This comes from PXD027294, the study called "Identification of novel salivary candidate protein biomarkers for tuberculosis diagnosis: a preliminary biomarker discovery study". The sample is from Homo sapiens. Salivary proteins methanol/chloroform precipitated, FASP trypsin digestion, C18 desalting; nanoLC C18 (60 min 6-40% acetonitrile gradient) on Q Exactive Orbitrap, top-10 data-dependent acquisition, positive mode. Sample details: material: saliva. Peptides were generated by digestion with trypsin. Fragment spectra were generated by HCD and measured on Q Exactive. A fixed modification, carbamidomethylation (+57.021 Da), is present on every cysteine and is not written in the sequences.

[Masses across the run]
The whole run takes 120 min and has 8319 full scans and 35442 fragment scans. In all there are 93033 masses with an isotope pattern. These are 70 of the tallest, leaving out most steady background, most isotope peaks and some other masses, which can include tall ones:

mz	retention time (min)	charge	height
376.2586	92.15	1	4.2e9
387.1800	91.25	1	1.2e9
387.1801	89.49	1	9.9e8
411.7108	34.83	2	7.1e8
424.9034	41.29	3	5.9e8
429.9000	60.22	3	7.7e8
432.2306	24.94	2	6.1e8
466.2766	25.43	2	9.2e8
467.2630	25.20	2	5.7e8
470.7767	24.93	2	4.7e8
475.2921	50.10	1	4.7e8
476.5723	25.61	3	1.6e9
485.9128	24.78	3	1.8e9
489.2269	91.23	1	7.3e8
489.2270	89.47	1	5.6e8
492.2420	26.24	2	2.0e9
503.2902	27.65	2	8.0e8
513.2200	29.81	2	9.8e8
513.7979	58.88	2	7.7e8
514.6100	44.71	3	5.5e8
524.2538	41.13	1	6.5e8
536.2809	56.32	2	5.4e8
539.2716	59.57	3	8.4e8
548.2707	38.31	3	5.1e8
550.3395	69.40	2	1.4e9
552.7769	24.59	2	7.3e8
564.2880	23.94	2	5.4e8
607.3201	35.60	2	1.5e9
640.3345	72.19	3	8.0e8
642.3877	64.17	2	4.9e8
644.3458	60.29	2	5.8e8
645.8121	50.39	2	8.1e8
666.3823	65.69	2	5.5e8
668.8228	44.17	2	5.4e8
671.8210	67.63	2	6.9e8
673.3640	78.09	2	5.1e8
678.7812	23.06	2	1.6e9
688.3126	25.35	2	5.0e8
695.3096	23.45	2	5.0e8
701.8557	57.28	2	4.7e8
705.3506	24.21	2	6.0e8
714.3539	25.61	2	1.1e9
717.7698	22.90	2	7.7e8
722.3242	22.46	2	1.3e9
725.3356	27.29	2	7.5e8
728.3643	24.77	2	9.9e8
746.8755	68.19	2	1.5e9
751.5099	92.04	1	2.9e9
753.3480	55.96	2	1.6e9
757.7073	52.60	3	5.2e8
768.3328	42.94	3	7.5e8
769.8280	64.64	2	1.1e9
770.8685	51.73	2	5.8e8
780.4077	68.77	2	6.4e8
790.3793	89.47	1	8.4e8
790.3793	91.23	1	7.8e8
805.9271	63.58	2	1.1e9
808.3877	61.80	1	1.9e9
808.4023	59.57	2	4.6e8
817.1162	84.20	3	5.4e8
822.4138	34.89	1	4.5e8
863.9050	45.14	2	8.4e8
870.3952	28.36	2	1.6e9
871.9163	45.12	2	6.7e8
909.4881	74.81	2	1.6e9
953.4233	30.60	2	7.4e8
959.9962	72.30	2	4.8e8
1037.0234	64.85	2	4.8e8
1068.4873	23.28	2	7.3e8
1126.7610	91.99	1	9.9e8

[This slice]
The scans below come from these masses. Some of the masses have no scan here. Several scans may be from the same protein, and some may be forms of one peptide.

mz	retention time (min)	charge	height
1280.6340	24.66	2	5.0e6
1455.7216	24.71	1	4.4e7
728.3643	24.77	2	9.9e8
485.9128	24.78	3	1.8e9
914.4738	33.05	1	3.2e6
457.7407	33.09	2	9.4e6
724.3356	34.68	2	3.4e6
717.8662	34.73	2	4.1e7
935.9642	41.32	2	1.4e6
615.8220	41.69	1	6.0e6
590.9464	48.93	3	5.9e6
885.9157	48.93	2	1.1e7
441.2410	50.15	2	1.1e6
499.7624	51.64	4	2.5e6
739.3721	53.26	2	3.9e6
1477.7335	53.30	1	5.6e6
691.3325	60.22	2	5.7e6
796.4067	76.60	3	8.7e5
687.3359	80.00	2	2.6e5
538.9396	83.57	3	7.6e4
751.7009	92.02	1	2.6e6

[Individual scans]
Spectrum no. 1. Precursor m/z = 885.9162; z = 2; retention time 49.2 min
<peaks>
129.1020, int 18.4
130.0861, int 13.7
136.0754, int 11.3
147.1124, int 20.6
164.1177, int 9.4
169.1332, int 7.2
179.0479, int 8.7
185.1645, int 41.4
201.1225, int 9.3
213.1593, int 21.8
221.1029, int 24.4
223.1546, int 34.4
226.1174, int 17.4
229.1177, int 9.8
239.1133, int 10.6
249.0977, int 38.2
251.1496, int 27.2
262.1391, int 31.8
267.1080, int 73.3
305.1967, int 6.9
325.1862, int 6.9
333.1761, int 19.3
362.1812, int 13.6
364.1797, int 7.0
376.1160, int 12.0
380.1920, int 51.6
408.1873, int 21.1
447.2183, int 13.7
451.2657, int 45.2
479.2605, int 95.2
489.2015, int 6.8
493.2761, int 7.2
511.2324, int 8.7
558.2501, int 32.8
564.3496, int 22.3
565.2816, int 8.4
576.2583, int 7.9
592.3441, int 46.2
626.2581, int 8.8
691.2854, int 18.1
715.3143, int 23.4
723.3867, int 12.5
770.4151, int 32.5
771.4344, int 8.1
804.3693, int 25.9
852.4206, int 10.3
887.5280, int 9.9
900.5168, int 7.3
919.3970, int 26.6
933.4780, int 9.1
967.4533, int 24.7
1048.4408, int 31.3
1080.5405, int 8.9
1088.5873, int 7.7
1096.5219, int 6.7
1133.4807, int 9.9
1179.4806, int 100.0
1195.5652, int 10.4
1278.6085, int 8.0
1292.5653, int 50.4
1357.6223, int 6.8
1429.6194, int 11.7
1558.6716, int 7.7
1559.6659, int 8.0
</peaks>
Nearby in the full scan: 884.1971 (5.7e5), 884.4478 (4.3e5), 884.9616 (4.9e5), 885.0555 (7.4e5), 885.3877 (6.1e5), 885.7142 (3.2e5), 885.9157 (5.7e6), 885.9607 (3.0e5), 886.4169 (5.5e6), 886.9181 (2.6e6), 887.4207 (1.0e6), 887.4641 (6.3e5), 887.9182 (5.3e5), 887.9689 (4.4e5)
Assignment: VIEHIMEDLDT(fo)NADK
Assignment confidence: 90%
From: Protein S100-A9 (S100A9, P06702)
Peak labels:
129.1020 y1-H2O
130.0861 y1-NH3
147.1124 y1
185.1645 a2
201.1225 int(DL-CO)
213.1593 b2
223.1546 int(HI-CO)
229.1177 int(DL)
239.1133 int(EH-CO)
249.0977 int(EH-H2O)
251.1496 int(HI)
262.1391 y2
267.1080 int(EH)
333.1761 y3
362.1812 int(IEH-H2O)
376.1160 int(MED)
380.1920 int(IEH)
447.2183 y4
451.2657 a4
479.2605 b4
489.2015 int(IMED)
493.2761 int(IEHI)
511.2324 int(EHIM)
558.2501 y5-H2O
564.3496 a5
576.2583 y5
592.3441 b5
691.2854 y6
715.3143 y12 2+
723.3867 b6
804.3693 y7
852.4206 b7
919.3970 y8
967.4533 b8
1048.4408 y9
1080.5405 b9
1179.4806 y10
1195.5652 b10
1292.5653 y11
1429.6194 y12
1558.6716 y13
1559.6659 y13 isotope

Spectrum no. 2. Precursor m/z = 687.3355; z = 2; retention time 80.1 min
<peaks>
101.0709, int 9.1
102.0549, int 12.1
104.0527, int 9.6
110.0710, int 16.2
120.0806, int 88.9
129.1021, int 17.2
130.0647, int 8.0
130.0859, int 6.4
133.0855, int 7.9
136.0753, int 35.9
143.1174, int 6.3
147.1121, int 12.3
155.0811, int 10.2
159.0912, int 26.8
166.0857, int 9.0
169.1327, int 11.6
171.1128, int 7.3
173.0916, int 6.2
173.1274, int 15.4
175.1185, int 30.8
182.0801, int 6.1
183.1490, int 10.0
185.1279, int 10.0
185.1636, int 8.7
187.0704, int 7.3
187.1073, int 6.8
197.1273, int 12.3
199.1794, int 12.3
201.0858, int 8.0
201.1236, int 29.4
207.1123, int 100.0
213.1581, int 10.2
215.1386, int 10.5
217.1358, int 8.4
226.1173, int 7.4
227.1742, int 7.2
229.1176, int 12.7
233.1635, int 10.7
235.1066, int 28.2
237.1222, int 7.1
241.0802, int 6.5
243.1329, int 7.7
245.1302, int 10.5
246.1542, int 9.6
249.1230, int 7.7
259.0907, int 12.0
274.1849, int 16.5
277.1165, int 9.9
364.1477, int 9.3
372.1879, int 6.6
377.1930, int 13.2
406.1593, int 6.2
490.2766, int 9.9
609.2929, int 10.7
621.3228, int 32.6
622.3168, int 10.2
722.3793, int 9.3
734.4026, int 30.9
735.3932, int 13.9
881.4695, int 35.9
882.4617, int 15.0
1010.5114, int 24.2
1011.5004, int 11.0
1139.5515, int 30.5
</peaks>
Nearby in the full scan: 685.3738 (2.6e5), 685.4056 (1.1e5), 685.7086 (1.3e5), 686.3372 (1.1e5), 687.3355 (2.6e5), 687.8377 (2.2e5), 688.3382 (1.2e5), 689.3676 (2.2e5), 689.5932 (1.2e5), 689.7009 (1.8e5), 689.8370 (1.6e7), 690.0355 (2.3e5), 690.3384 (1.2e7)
Assignment: SFEEFIMLMAR
Assignment confidence: 99%
From: Protein S100-A9 (S100A9, P06702)
Peak labels:
102.0549 immonium E
104.0527 immonium M
120.0806 immonium F
175.1185 y1
207.1123 a2
217.1358 int(IM-CO)
235.1066 b2
241.0802 int(EE-H2O)
245.1302 int(IM)
246.1542 y2
249.1230 int(FE-CO)
259.0907 int(EE)
277.1165 int(FE)
364.1477 b3
377.1930 y3
406.1593 int(FEE)
490.2766 y4
621.3228 y5
734.4026 y6
881.4695 y7
1010.5114 y8
1139.5515 y9

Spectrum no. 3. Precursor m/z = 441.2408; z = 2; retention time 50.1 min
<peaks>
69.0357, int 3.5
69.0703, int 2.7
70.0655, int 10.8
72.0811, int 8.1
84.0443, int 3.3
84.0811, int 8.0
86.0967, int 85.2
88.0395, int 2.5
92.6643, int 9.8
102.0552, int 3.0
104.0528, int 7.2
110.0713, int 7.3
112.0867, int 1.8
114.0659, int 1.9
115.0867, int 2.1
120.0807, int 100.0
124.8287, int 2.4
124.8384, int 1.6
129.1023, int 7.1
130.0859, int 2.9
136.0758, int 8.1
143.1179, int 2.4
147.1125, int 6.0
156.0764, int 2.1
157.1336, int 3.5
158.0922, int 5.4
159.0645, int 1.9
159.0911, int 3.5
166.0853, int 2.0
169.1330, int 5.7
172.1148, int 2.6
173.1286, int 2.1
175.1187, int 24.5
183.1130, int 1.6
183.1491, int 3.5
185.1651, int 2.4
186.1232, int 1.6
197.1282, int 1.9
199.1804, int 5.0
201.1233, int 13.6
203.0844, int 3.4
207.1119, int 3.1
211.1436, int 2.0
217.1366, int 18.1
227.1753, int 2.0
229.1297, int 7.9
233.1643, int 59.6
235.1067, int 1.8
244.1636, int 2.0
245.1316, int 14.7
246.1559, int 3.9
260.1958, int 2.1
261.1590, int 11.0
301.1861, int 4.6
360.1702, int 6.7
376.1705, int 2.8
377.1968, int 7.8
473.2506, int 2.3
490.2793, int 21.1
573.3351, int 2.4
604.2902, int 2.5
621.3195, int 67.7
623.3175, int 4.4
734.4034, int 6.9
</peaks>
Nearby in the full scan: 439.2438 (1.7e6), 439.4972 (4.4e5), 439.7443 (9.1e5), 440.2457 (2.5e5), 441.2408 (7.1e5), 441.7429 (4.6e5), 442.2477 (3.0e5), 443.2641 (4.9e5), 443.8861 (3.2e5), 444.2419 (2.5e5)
Compared with scan 2, this peptide measures about 492.19 Da lighter. The peaks in common include that scan's y1, y2, y3, y4, y5 and y6.
Assignment: FIMLMAR
Assignment confidence: 99%
From: Protein S100-A9 (S100A9, P06702)
Peak labels:
86.0967 immonium L/I
104.0528 immonium M
112.0867 immonium R-NH3
120.0807 immonium F
158.0922 y1-NH3
175.1187 y1
203.0844 int(MA)
217.1366 int(IM-CO)
229.1297 y2-NH3
233.1643 a2
245.1316 int(IM)
246.1559 y2
261.1590 b2
360.1702 y3-NH3
376.1705 int(MLM)
377.1968 y3
473.2506 y4-NH3
490.2793 y4
604.2902 y5-NH3
621.3195 y5
734.4034 y6

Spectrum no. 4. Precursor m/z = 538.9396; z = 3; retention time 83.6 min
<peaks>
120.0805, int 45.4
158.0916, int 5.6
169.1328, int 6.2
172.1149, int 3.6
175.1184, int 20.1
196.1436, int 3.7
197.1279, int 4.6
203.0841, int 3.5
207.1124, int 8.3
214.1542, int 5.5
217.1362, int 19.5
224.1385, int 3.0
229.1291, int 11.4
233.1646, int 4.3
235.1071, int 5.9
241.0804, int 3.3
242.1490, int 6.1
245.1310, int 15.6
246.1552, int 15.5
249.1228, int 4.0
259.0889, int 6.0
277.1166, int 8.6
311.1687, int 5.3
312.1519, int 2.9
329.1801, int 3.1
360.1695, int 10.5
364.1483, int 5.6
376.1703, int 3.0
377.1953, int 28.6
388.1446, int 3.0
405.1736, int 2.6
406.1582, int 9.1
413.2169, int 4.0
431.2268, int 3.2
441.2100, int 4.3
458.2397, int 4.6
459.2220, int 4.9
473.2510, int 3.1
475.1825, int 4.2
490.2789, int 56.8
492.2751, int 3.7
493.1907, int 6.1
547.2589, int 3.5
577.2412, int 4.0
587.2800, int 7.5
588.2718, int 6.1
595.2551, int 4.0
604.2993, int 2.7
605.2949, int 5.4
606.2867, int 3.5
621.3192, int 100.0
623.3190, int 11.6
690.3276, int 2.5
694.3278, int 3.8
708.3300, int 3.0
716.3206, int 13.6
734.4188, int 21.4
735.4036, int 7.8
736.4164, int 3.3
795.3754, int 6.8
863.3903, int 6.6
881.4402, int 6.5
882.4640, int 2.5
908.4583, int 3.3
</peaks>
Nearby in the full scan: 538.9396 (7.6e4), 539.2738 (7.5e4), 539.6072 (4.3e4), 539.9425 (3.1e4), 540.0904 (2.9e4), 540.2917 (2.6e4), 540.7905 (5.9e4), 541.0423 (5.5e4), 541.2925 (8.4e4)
Compared with scan 2, this peptide measures about 241.14 Da heavier. Recurring here: scan 2's y1, y2, y3, y4 and y5. Shifted by that mass: scan 2's b3 to 605.2949 (b5 here).
Assignment: QLSFEEFIMLMAR
Assignment confidence: 99%
From: Protein S100-A9 (S100A9, P06702)
Peak labels:
120.0805 immonium F
158.0916 y1-NH3
175.1184 y1
203.0841 int(MA)
207.1124 int(SF-CO)
214.1542 a2
217.1362 int(IM-CO)
224.1385 b2-H2O
229.1291 y2-NH3
235.1071 int(SF)
242.1490 b2
245.1310 int(IM)
246.1552 y2
249.1228 int(FE-CO)
277.1166 int(FE)
312.1519 b3-NH3
329.1801 b3
360.1695 y3-NH3
364.1483 int(SFE)
376.1703 int(MLM)
377.1953 y3
406.1582 int(FEE)
458.2397 b4-H2O
459.2220 b4-NH3
473.2510 y4-NH3
490.2789 y4
493.1907 int(SFEE)
587.2800 b5-H2O
605.2949 b5
621.3192 y5
716.3206 b6-H2O
863.3903 b7-H2O
Another precursor seems to contribute: GHGAGGASILTFWDAR, charge 3, m/z 539.27; its peaks: y4 547.2589, b8 595.2551, y5 694.3278, y6 795.3754, y7 908.4583

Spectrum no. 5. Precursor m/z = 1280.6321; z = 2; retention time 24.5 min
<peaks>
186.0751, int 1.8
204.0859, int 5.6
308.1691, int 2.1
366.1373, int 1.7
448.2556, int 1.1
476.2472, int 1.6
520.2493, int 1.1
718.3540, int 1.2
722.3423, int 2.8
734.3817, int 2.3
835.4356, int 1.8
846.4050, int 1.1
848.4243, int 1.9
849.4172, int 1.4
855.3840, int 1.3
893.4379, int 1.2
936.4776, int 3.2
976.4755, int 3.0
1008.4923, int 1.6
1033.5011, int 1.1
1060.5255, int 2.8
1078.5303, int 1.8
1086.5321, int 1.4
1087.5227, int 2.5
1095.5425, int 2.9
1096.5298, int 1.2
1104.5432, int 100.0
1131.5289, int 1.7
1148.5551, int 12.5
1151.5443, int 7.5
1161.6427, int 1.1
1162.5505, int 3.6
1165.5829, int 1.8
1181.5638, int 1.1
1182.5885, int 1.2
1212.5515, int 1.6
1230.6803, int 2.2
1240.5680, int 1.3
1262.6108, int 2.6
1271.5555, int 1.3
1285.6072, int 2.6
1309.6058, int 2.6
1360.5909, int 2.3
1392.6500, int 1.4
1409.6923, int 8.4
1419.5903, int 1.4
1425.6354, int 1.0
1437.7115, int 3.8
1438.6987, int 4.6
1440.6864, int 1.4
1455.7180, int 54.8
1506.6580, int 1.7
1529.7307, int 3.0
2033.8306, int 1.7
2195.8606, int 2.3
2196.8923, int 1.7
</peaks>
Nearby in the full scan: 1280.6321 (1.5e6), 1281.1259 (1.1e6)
Assignment: NTFHQYSVKLGHPDTLNQGEFK
Assignment confidence: 90%
From: Protein S100-A9 (S100A9, P06702)
Peak labels:
308.1691 int(LGH)
722.3423 y6
835.4356 y7
936.4776 y8
1033.5011 y9-H2O
1060.5255 b19-H2O 2+
1087.5227 b9-H2O
1131.5289 y10-NH3
1148.5551 y10
1285.6072 y11
1437.7115 y13-H2O
1438.6987 y13-NH3
1455.7180 y13

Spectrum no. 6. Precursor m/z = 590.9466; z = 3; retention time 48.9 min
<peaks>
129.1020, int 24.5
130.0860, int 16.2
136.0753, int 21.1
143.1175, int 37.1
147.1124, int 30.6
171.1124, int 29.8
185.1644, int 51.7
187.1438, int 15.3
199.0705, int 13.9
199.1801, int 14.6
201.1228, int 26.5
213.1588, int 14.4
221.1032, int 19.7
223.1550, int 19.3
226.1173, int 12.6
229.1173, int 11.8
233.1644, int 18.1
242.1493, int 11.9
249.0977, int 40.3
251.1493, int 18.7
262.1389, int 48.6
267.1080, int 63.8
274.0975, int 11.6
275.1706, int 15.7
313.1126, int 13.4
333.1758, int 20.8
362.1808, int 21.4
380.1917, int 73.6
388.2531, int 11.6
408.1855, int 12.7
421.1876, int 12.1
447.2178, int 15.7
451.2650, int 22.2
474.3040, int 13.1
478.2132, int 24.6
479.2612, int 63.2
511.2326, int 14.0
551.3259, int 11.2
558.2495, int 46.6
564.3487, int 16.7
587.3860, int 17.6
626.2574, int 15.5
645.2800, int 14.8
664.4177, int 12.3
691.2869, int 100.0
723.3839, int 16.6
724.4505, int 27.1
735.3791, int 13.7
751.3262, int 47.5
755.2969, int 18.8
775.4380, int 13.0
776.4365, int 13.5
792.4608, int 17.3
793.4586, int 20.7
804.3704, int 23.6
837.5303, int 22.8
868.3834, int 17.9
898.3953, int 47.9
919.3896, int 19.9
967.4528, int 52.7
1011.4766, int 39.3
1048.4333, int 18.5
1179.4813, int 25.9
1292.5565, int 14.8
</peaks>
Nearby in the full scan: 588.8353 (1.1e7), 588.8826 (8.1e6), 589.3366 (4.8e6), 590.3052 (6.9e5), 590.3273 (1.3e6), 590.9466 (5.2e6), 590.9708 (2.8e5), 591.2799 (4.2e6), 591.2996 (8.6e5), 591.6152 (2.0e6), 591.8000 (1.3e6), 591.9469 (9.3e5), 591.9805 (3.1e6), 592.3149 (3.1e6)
Same neutral mass as scan 1, at another charge and at about the same time. Shared peaks include scan 1's y3, y4, y6, y7, y8, y9, y10 and y11.
Assignment: VIEHIMEDLDT(fo)NADK
Assignment confidence: 90%
From: Protein S100-A9 (S100A9, P06702)
Peak labels:
129.1020 y1-H2O
130.0860 y1-NH3
147.1124 y1
185.1644 a2
213.1588 b2
262.1389 y2
333.1758 y3
362.1808 int(IEH-H2O)
380.1917 int(IEH)
447.2178 y4
451.2650 a4
479.2612 b4
511.2326 int(EHIM)
558.2495 y5-H2O
691.2869 y6
723.3839 b6
804.3704 y7
919.3896 y8
967.4528 b8
1048.4333 y9
1179.4813 y10
1292.5565 y11

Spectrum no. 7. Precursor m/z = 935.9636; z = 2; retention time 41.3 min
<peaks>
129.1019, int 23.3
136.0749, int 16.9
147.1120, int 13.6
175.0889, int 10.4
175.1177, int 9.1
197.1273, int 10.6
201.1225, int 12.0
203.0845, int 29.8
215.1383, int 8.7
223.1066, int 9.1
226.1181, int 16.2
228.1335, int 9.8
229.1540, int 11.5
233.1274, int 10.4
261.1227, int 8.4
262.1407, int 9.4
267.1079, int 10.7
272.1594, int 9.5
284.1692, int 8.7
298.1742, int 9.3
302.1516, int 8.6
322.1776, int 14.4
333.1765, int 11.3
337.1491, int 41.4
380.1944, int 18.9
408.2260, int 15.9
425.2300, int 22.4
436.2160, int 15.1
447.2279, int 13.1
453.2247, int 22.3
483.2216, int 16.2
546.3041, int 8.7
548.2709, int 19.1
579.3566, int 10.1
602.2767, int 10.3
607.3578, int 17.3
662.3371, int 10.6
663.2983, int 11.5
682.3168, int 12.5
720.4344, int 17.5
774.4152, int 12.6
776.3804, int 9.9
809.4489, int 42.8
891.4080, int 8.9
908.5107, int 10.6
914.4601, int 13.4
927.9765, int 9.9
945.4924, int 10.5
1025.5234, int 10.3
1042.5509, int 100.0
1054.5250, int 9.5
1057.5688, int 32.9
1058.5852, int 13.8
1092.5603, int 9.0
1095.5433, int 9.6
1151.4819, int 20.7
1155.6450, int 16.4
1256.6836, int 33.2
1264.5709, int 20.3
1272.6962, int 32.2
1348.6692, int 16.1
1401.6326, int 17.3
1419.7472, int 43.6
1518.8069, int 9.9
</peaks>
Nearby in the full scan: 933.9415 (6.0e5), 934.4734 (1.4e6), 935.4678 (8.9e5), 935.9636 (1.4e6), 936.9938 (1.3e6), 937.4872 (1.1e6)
Compared with scan 6, this peptide measures about 100.09 Da heavier. Shared peaks include scan 6's y1, y2, y3 and y4.
Assignment: KVIEHIMEDLDTNADK
Assignment confidence: 99%
From: Protein S100-A9 (S100A9, P06702)
Peak labels:
129.1019 y1-H2O
147.1120 y1
262.1407 y2
333.1765 y3
447.2279 y4
548.2709 y5
607.3578 b5
662.3371 b11 2+
663.2983 y6
720.4344 b6
776.3804 y7
891.4080 y8
1095.5433 b9
1151.4819 y10
1264.5709 y11
1401.6326 y12

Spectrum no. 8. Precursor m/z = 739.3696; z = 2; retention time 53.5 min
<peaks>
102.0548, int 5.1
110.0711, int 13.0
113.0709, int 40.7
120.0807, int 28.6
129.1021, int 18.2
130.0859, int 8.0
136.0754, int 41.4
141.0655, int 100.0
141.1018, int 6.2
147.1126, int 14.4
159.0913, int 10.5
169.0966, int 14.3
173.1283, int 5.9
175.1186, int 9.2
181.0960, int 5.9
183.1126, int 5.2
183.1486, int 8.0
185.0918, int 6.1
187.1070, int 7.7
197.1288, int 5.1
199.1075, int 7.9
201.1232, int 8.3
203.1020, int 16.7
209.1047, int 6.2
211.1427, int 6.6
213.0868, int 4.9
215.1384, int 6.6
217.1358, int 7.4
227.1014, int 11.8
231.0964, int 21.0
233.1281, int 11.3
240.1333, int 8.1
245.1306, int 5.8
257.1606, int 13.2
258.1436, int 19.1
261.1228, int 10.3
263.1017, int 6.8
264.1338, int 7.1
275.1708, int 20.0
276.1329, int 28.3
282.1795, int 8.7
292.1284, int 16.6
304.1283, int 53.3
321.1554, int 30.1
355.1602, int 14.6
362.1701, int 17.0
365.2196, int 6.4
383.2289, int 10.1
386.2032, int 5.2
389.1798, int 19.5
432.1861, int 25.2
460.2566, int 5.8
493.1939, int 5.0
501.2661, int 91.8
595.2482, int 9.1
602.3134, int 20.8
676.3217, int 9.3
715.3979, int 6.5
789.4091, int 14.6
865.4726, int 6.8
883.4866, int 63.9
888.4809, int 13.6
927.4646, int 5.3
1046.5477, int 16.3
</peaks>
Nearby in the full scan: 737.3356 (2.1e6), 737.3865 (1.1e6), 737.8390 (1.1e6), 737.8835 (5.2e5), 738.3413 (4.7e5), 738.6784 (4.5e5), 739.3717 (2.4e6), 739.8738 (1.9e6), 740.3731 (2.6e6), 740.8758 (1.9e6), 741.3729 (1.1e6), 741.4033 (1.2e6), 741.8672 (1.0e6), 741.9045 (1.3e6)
Assignment: (carb)-PYQYPALTPEQK
Assignment confidence: 90%
From: Fructose-bisphosphate aldolase A (ALDOA, P04075)
Peak labels:
102.0548 immonium E
113.0709 a1
129.1021 y1-H2O
130.0859 y1-NH3
136.0754 immonium Y
141.0655 b1
141.1018 int(PA-CO)
147.1126 y1
169.0966 int(PA)
181.0960 int(TP-H2O)
197.1288 int(LT-H2O)
199.1075 int(TP)
215.1384 int(LT)
227.1014 int(PE)
233.1281 int(YP-CO)
257.1606 y2-H2O
258.1436 y2-NH3
261.1228 int(YP)
264.1338 int(YQ-CO)
275.1708 y2
276.1329 a2
282.1795 int(PAL)
292.1284 int(YQ)
304.1283 b2
355.1602 int(PEQ)
383.2289 int(PALT)
386.2032 y3-H2O
389.1798 int(QYP)
432.1861 b3
501.2661 y4
595.2482 b4
602.3134 y5
715.3979 y6
865.4726 y8-H2O
883.4866 y8
1046.5477 y9

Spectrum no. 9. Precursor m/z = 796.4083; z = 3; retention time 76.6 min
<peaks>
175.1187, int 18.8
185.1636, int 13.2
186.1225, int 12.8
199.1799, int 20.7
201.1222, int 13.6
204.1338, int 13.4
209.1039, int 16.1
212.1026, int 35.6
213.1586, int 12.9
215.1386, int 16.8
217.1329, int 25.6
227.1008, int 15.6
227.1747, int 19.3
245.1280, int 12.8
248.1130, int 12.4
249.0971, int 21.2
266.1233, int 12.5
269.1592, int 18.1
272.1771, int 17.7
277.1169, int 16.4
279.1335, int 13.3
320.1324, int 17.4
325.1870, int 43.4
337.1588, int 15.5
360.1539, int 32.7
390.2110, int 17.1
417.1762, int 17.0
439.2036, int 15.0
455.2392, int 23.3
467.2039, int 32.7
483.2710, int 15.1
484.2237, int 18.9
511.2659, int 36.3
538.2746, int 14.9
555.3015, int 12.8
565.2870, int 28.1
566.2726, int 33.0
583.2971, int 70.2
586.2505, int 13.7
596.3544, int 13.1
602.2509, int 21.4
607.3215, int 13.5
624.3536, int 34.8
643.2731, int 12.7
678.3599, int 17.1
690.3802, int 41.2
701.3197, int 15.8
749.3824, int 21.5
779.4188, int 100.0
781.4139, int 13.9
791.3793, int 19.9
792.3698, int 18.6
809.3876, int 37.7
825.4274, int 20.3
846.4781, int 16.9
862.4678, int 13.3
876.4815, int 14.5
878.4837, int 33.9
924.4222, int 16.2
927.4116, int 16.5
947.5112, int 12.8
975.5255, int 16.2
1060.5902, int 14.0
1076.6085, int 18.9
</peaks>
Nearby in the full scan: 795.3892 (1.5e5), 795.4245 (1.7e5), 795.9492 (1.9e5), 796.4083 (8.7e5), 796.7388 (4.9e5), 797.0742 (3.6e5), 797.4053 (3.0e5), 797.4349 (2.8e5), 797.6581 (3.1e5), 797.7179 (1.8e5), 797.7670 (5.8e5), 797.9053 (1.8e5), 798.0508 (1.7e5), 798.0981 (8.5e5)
Assignment: QHAFVPEPFDGANVVPNLWLH
Assignment confidence: 90%
From: Retroviral-like aspartic protease 1 (ASPRV1, Q53RT3)
Peak labels:
248.1130 b2-H2O
249.0971 b2-NH3
266.1233 b2
269.1592 y2
320.1324 b3-NH3
325.1870 int(PNL)
337.1588 b3
360.1539 int(PFD)
390.2110 y6 2+
417.1762 int(PFDG)
455.2392 y3
467.2039 b4-NH3
484.2237 b4
511.2659 int(PNLW)
555.3015 a5
565.2870 b5-H2O
566.2726 b5-NH3
583.2971 b5
586.2505 int(PEPFD)
602.2509 int(PFDGAN)
643.2731 int(PEPFDG)
779.4188 y6
791.3793 b7-H2O
792.3698 b7-NH3
809.3876 b7
878.4837 y7

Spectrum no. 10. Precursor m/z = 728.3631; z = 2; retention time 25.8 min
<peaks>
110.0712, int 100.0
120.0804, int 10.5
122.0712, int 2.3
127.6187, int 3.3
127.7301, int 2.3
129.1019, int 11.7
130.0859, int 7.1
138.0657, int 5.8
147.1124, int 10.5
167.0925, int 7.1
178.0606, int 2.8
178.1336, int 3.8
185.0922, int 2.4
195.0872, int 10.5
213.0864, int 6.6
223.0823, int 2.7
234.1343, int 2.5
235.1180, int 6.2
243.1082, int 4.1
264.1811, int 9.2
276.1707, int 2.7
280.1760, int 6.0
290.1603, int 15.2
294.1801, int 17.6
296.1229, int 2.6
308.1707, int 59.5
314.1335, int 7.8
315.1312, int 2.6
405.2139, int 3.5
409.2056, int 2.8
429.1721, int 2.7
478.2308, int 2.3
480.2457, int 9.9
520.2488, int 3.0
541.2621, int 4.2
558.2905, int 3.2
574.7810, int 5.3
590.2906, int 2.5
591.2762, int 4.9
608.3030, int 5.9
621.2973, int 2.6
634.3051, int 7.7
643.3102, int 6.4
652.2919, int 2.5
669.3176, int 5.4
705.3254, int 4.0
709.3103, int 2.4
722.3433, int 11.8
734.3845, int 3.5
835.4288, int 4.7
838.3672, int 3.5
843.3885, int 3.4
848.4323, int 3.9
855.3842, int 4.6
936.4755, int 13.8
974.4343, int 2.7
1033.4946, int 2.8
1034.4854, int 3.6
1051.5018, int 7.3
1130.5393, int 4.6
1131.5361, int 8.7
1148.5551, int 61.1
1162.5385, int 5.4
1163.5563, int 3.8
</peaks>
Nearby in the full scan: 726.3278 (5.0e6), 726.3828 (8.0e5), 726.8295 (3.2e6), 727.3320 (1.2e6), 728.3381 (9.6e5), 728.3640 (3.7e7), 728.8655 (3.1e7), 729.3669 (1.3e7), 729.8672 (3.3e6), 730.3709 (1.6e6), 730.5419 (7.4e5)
Compared with scan 5, the neutral mass is about 1104.54 Da lighter. Shared peaks include scan 5's y6, y7, y8 and y10.
Assignment: LGHPDTLNQGEFK
Assignment confidence: 99%
From: Protein S100-A9 (S100A9, P06702)
Peak labels:
110.0712 immonium H
120.0804 immonium F
129.1019 y1-H2O
130.0859 y1-NH3
147.1124 y1
167.0925 int(GH-CO)
185.0922 int(PD-CO)
195.0872 int(GH)
213.0864 int(PD)
235.1180 int(HP)
243.1082 int(NQ)
276.1707 y2-H2O
280.1760 a3
290.1603 b3-H2O
294.1801 y2
296.1229 int(PDT-H2O)
308.1707 b3
314.1335 int(PDT)
315.1312 int(QGE)
405.2139 y3-H2O
429.1721 int(NQGE)
480.2457 y4
520.2488 b5
541.2621 int(PDTLN)
574.7810 y10 2+
590.2906 y5-H2O
591.2762 y5-NH3
608.3030 y5
621.2973 b6
634.3051 y11-H2O 2+
643.3102 y11 2+
669.3176 int(PDTLNQ)
722.3433 y6
734.3845 b7
835.4288 y7
936.4755 y8
1033.4946 b10
1034.4854 y9-NH3
1051.5018 y9
1130.5393 y10-H2O
1131.5361 y10-NH3
1148.5551 y10
1162.5385 b11

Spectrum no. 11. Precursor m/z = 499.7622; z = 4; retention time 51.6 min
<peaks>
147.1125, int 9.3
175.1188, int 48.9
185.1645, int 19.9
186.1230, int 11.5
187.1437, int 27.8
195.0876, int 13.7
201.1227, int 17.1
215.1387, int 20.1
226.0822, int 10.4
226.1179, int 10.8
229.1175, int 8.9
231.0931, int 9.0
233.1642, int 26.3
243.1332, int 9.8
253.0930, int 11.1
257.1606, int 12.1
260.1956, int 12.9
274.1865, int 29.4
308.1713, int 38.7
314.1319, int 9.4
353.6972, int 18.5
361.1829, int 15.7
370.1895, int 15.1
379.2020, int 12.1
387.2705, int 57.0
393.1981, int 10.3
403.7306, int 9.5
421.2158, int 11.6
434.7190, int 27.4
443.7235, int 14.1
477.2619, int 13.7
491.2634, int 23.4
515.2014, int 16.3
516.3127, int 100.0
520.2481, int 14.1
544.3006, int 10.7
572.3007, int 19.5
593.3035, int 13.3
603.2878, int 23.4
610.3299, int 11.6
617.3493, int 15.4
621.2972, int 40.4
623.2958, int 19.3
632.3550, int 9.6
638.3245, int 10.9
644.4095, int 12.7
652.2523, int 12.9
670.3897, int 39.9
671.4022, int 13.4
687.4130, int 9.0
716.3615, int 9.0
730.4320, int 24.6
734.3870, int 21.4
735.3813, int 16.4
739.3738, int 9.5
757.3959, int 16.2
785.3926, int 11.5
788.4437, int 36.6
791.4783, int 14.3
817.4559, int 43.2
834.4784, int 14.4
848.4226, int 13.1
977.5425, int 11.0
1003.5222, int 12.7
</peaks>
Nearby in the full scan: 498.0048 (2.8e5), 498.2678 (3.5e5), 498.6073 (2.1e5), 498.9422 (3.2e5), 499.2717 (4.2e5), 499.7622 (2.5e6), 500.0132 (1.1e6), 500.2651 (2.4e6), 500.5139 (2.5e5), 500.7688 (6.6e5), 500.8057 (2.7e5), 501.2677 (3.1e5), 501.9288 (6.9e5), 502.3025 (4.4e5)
Compared with scan 10, this peptide measures about 540.31 Da heavier. The peaks in common include that scan's b3, b5, b6 and b7. Moved by the same mass: that scan's y1 to 687.4130 (y5 here), y2 to 834.4784 (y6 here).
Assignment: LGHPDTLNQGEFK(carb)ELVR
Assignment confidence: 90%
From: Protein S100-A9 (S100A9, P06702)
Peak labels:
175.1188 y1
187.1437 int(TL-CO)
195.0876 int(GH)
215.1387 int(TL)
243.1332 int(EL)
257.1606 y2-NH3
274.1865 y2
308.1713 b3
314.1319 int(PDT)
387.2705 y3
516.3127 y4
520.2481 b5
593.3035 a6
603.2878 b6-H2O
621.2972 b6
670.3897 y5-NH3
687.4130 y5
734.3870 b7
817.4559 y6-NH3
834.4784 y6
848.4226 b8
1003.5222 y8-NH3

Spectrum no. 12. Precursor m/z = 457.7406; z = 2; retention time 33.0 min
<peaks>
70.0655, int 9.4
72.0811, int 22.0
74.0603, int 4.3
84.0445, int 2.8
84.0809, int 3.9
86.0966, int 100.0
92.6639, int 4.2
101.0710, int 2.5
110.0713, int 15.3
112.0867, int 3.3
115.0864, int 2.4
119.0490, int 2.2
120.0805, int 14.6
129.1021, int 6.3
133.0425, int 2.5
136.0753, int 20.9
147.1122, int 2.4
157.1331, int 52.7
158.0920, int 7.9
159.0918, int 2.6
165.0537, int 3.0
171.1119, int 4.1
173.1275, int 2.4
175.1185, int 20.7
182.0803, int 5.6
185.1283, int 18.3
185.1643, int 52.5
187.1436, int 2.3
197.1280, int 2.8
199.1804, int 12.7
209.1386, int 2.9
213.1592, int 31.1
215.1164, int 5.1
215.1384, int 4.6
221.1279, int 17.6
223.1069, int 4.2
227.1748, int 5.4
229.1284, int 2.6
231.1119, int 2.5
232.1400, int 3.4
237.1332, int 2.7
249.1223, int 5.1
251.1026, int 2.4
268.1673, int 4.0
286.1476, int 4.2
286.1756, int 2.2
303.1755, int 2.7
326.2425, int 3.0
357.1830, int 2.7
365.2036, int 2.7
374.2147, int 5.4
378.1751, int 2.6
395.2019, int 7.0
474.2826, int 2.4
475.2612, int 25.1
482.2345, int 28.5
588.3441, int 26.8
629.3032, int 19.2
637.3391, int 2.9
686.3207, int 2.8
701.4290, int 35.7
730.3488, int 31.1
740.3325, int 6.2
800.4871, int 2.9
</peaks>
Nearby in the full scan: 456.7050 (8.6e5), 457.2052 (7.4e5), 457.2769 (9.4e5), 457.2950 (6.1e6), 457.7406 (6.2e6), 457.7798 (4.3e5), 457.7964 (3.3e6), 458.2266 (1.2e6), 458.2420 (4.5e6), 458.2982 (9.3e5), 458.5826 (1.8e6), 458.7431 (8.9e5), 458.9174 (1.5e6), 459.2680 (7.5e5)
Assignment: ALTFSYGR
Assignment confidence: 99%
From: Fructose-bisphosphate aldolase A (ALDOA, P04075) (or a close relative)
Peak labels:
74.0603 immonium T
86.0966 immonium L/I
112.0867 immonium R-NH3
120.0805 immonium F
136.0753 immonium Y
157.1331 a2
158.0920 y1-NH3
175.1185 y1
185.1283 b2
187.1436 int(LT-CO)
197.1280 int(LT-H2O)
215.1164 y2-NH3
215.1384 int(LT)
221.1279 int(TF-CO)
223.1069 int(SY-CO)
231.1119 int(TF-H2O)
232.1400 y2
249.1223 int(TF)
251.1026 int(SY)
268.1673 b3-H2O
286.1756 b3
378.1751 y3-NH3
395.2019 y3
482.2345 y4
629.3032 y5
730.3488 y6

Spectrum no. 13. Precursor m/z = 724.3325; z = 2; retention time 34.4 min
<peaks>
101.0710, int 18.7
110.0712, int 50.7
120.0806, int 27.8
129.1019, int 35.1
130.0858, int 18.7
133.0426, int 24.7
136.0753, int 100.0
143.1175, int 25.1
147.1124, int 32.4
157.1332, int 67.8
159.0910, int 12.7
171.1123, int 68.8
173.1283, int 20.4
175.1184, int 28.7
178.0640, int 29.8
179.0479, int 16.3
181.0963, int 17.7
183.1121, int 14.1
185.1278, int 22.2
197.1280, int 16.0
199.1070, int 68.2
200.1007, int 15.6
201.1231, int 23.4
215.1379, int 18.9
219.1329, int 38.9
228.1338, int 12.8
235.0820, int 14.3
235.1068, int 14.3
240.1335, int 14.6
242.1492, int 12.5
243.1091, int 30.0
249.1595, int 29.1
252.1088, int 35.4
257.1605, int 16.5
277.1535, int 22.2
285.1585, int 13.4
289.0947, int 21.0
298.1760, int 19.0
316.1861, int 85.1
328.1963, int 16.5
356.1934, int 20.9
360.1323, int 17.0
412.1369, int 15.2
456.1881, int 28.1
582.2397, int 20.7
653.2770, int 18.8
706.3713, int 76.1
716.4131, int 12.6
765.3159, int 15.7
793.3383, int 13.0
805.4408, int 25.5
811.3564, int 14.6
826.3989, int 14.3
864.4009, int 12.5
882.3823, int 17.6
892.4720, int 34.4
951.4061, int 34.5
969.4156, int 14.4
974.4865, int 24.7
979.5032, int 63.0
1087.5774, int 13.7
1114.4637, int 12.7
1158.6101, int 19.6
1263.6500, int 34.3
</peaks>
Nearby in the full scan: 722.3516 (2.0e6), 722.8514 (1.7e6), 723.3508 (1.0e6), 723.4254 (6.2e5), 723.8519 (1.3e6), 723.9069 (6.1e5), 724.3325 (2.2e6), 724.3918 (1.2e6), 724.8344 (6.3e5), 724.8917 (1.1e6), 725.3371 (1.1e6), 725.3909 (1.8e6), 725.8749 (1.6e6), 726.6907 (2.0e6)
Assignment: NHCGIASAASYPTV
Assignment confidence: 99%
From: Procathepsin L (CTSL, P07711)
Peak labels:
110.0712 immonium H
133.0426 immonium C(cam)
136.0753 immonium Y
201.1231 y2-H2O
219.1329 y2
235.0820 b2-NH3
242.1492 int(GIA)
252.1088 b2
298.1760 y3-H2O
316.1861 y3
412.1369 b3
582.2397 b5
653.2770 b6
793.3383 b8-H2O
811.3564 b8
882.3823 b9
951.4061 b10-H2O
969.4156 b10
979.5032 y10
1114.4637 b11-H2O

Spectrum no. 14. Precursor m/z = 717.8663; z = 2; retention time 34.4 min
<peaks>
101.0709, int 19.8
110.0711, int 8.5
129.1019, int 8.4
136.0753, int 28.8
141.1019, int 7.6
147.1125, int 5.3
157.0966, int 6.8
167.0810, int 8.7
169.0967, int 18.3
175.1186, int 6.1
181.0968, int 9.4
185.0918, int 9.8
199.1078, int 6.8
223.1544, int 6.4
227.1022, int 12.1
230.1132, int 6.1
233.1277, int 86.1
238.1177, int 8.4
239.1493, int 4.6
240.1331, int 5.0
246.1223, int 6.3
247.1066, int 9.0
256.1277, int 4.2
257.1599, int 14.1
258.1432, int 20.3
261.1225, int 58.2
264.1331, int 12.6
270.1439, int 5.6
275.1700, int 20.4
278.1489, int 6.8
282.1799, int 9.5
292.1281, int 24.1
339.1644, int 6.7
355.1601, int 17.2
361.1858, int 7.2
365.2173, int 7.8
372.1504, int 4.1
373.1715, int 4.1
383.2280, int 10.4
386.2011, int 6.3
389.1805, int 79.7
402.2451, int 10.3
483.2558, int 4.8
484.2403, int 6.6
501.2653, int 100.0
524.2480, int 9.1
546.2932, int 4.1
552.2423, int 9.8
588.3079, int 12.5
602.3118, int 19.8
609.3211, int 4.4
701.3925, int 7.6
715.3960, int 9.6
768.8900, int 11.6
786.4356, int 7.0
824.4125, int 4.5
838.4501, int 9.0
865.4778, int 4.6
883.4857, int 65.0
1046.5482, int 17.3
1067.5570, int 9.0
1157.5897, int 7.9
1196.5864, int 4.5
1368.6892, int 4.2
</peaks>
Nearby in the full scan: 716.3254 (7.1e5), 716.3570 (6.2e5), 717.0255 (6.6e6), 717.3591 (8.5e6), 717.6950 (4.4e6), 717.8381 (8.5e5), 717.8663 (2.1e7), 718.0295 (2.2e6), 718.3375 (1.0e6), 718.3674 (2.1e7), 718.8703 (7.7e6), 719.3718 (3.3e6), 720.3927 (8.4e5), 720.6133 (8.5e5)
Against scan 8, this peptide measures about 43.01 Da lighter. The peaks in common include scan 8's y1, y2, y4, y5, y6, y8 and y9. Shifted by that mass: that scan's b2 to 261.1225, b3 to 389.1805, b4 to 552.2423.
Assignment: PYQYPALTPEQK
Assignment confidence: 99%
From: Fructose-bisphosphate aldolase A (ALDOA, P04075)
Peak labels:
101.0709 immonium Q
129.1019 y1-H2O
136.0753 immonium Y
141.1019 int(PA-CO)
147.1125 y1
169.0967 int(PA)
181.0968 int(TP-H2O)
199.1078 int(TP)
227.1022 int(PE)
233.1277 a2
257.1599 y2-H2O
258.1432 y2-NH3
261.1225 b2
264.1331 int(YQ-CO)
275.1700 y2
282.1799 int(PAL)
292.1281 int(YQ)
355.1601 int(PEQ)
361.1858 a3
372.1504 b3-NH3
383.2280 int(PALT)
386.2011 y3-H2O
389.1805 b3
483.2558 y4-H2O
484.2403 y4-NH3
501.2653 y4
524.2480 a4
552.2423 b4
602.3118 y5
609.3211 int(PALTPE)
715.3960 y6
786.4356 y7
865.4778 y8-H2O
883.4857 y8
1046.5482 y9
1157.5897 y10-NH3

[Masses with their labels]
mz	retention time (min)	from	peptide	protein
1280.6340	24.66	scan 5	NTFHQYSVKLGHPDTLNQGEFK	S100A9
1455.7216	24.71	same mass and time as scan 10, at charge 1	LGHPDTLNQGEFK	S100A9
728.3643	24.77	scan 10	LGHPDTLNQGEFK	S100A9
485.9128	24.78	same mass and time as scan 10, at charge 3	LGHPDTLNQGEFK	S100A9
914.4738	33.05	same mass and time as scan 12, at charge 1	ALTFSYGR	ALDOA (or a close relative)
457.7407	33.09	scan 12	ALTFSYGR	ALDOA (or a close relative)
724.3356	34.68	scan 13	NHCGIASAASYPTV	CTSL
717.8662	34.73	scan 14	PYQYPALTPEQK	ALDOA
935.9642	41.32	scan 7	KVIEHIMEDLDTNADK	S100A9
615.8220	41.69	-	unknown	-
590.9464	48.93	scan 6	VIEHIMEDLDT(fo)NADK	S100A9
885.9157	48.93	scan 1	VIEHIMEDLDT(fo)NADK	S100A9
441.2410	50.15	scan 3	FIMLMAR	S100A9
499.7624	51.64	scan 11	LGHPDTLNQGEFK(carb)ELVR	S100A9
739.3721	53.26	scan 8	(carb)-PYQYPALTPEQK	ALDOA
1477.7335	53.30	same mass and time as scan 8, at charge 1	(carb)-PYQYPALTPEQK	ALDOA
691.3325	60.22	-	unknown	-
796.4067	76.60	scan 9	QHAFVPEPFDGANVVPNLWLH	ASPRV1
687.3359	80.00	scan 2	SFEEFIMLMAR	S100A9
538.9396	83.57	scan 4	QLSFEEFIMLMAR	S100A9
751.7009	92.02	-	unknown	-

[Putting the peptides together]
- Scans 1, 2, 3, 4, 5, 6, 7, 10 and 11: 8 peptides of Protein S100-A9 (S100A9, P06702). These scans cover residues 17-42 and 57-85 of its 114 residues.
- Scans 8, 12 and 14: 2 peptides of Fructose-bisphosphate aldolase A (ALDOA, P04075). These scans cover residues 2-13 and 297-304 of its 364 residues. 1 of the peptides could also come from a close relative.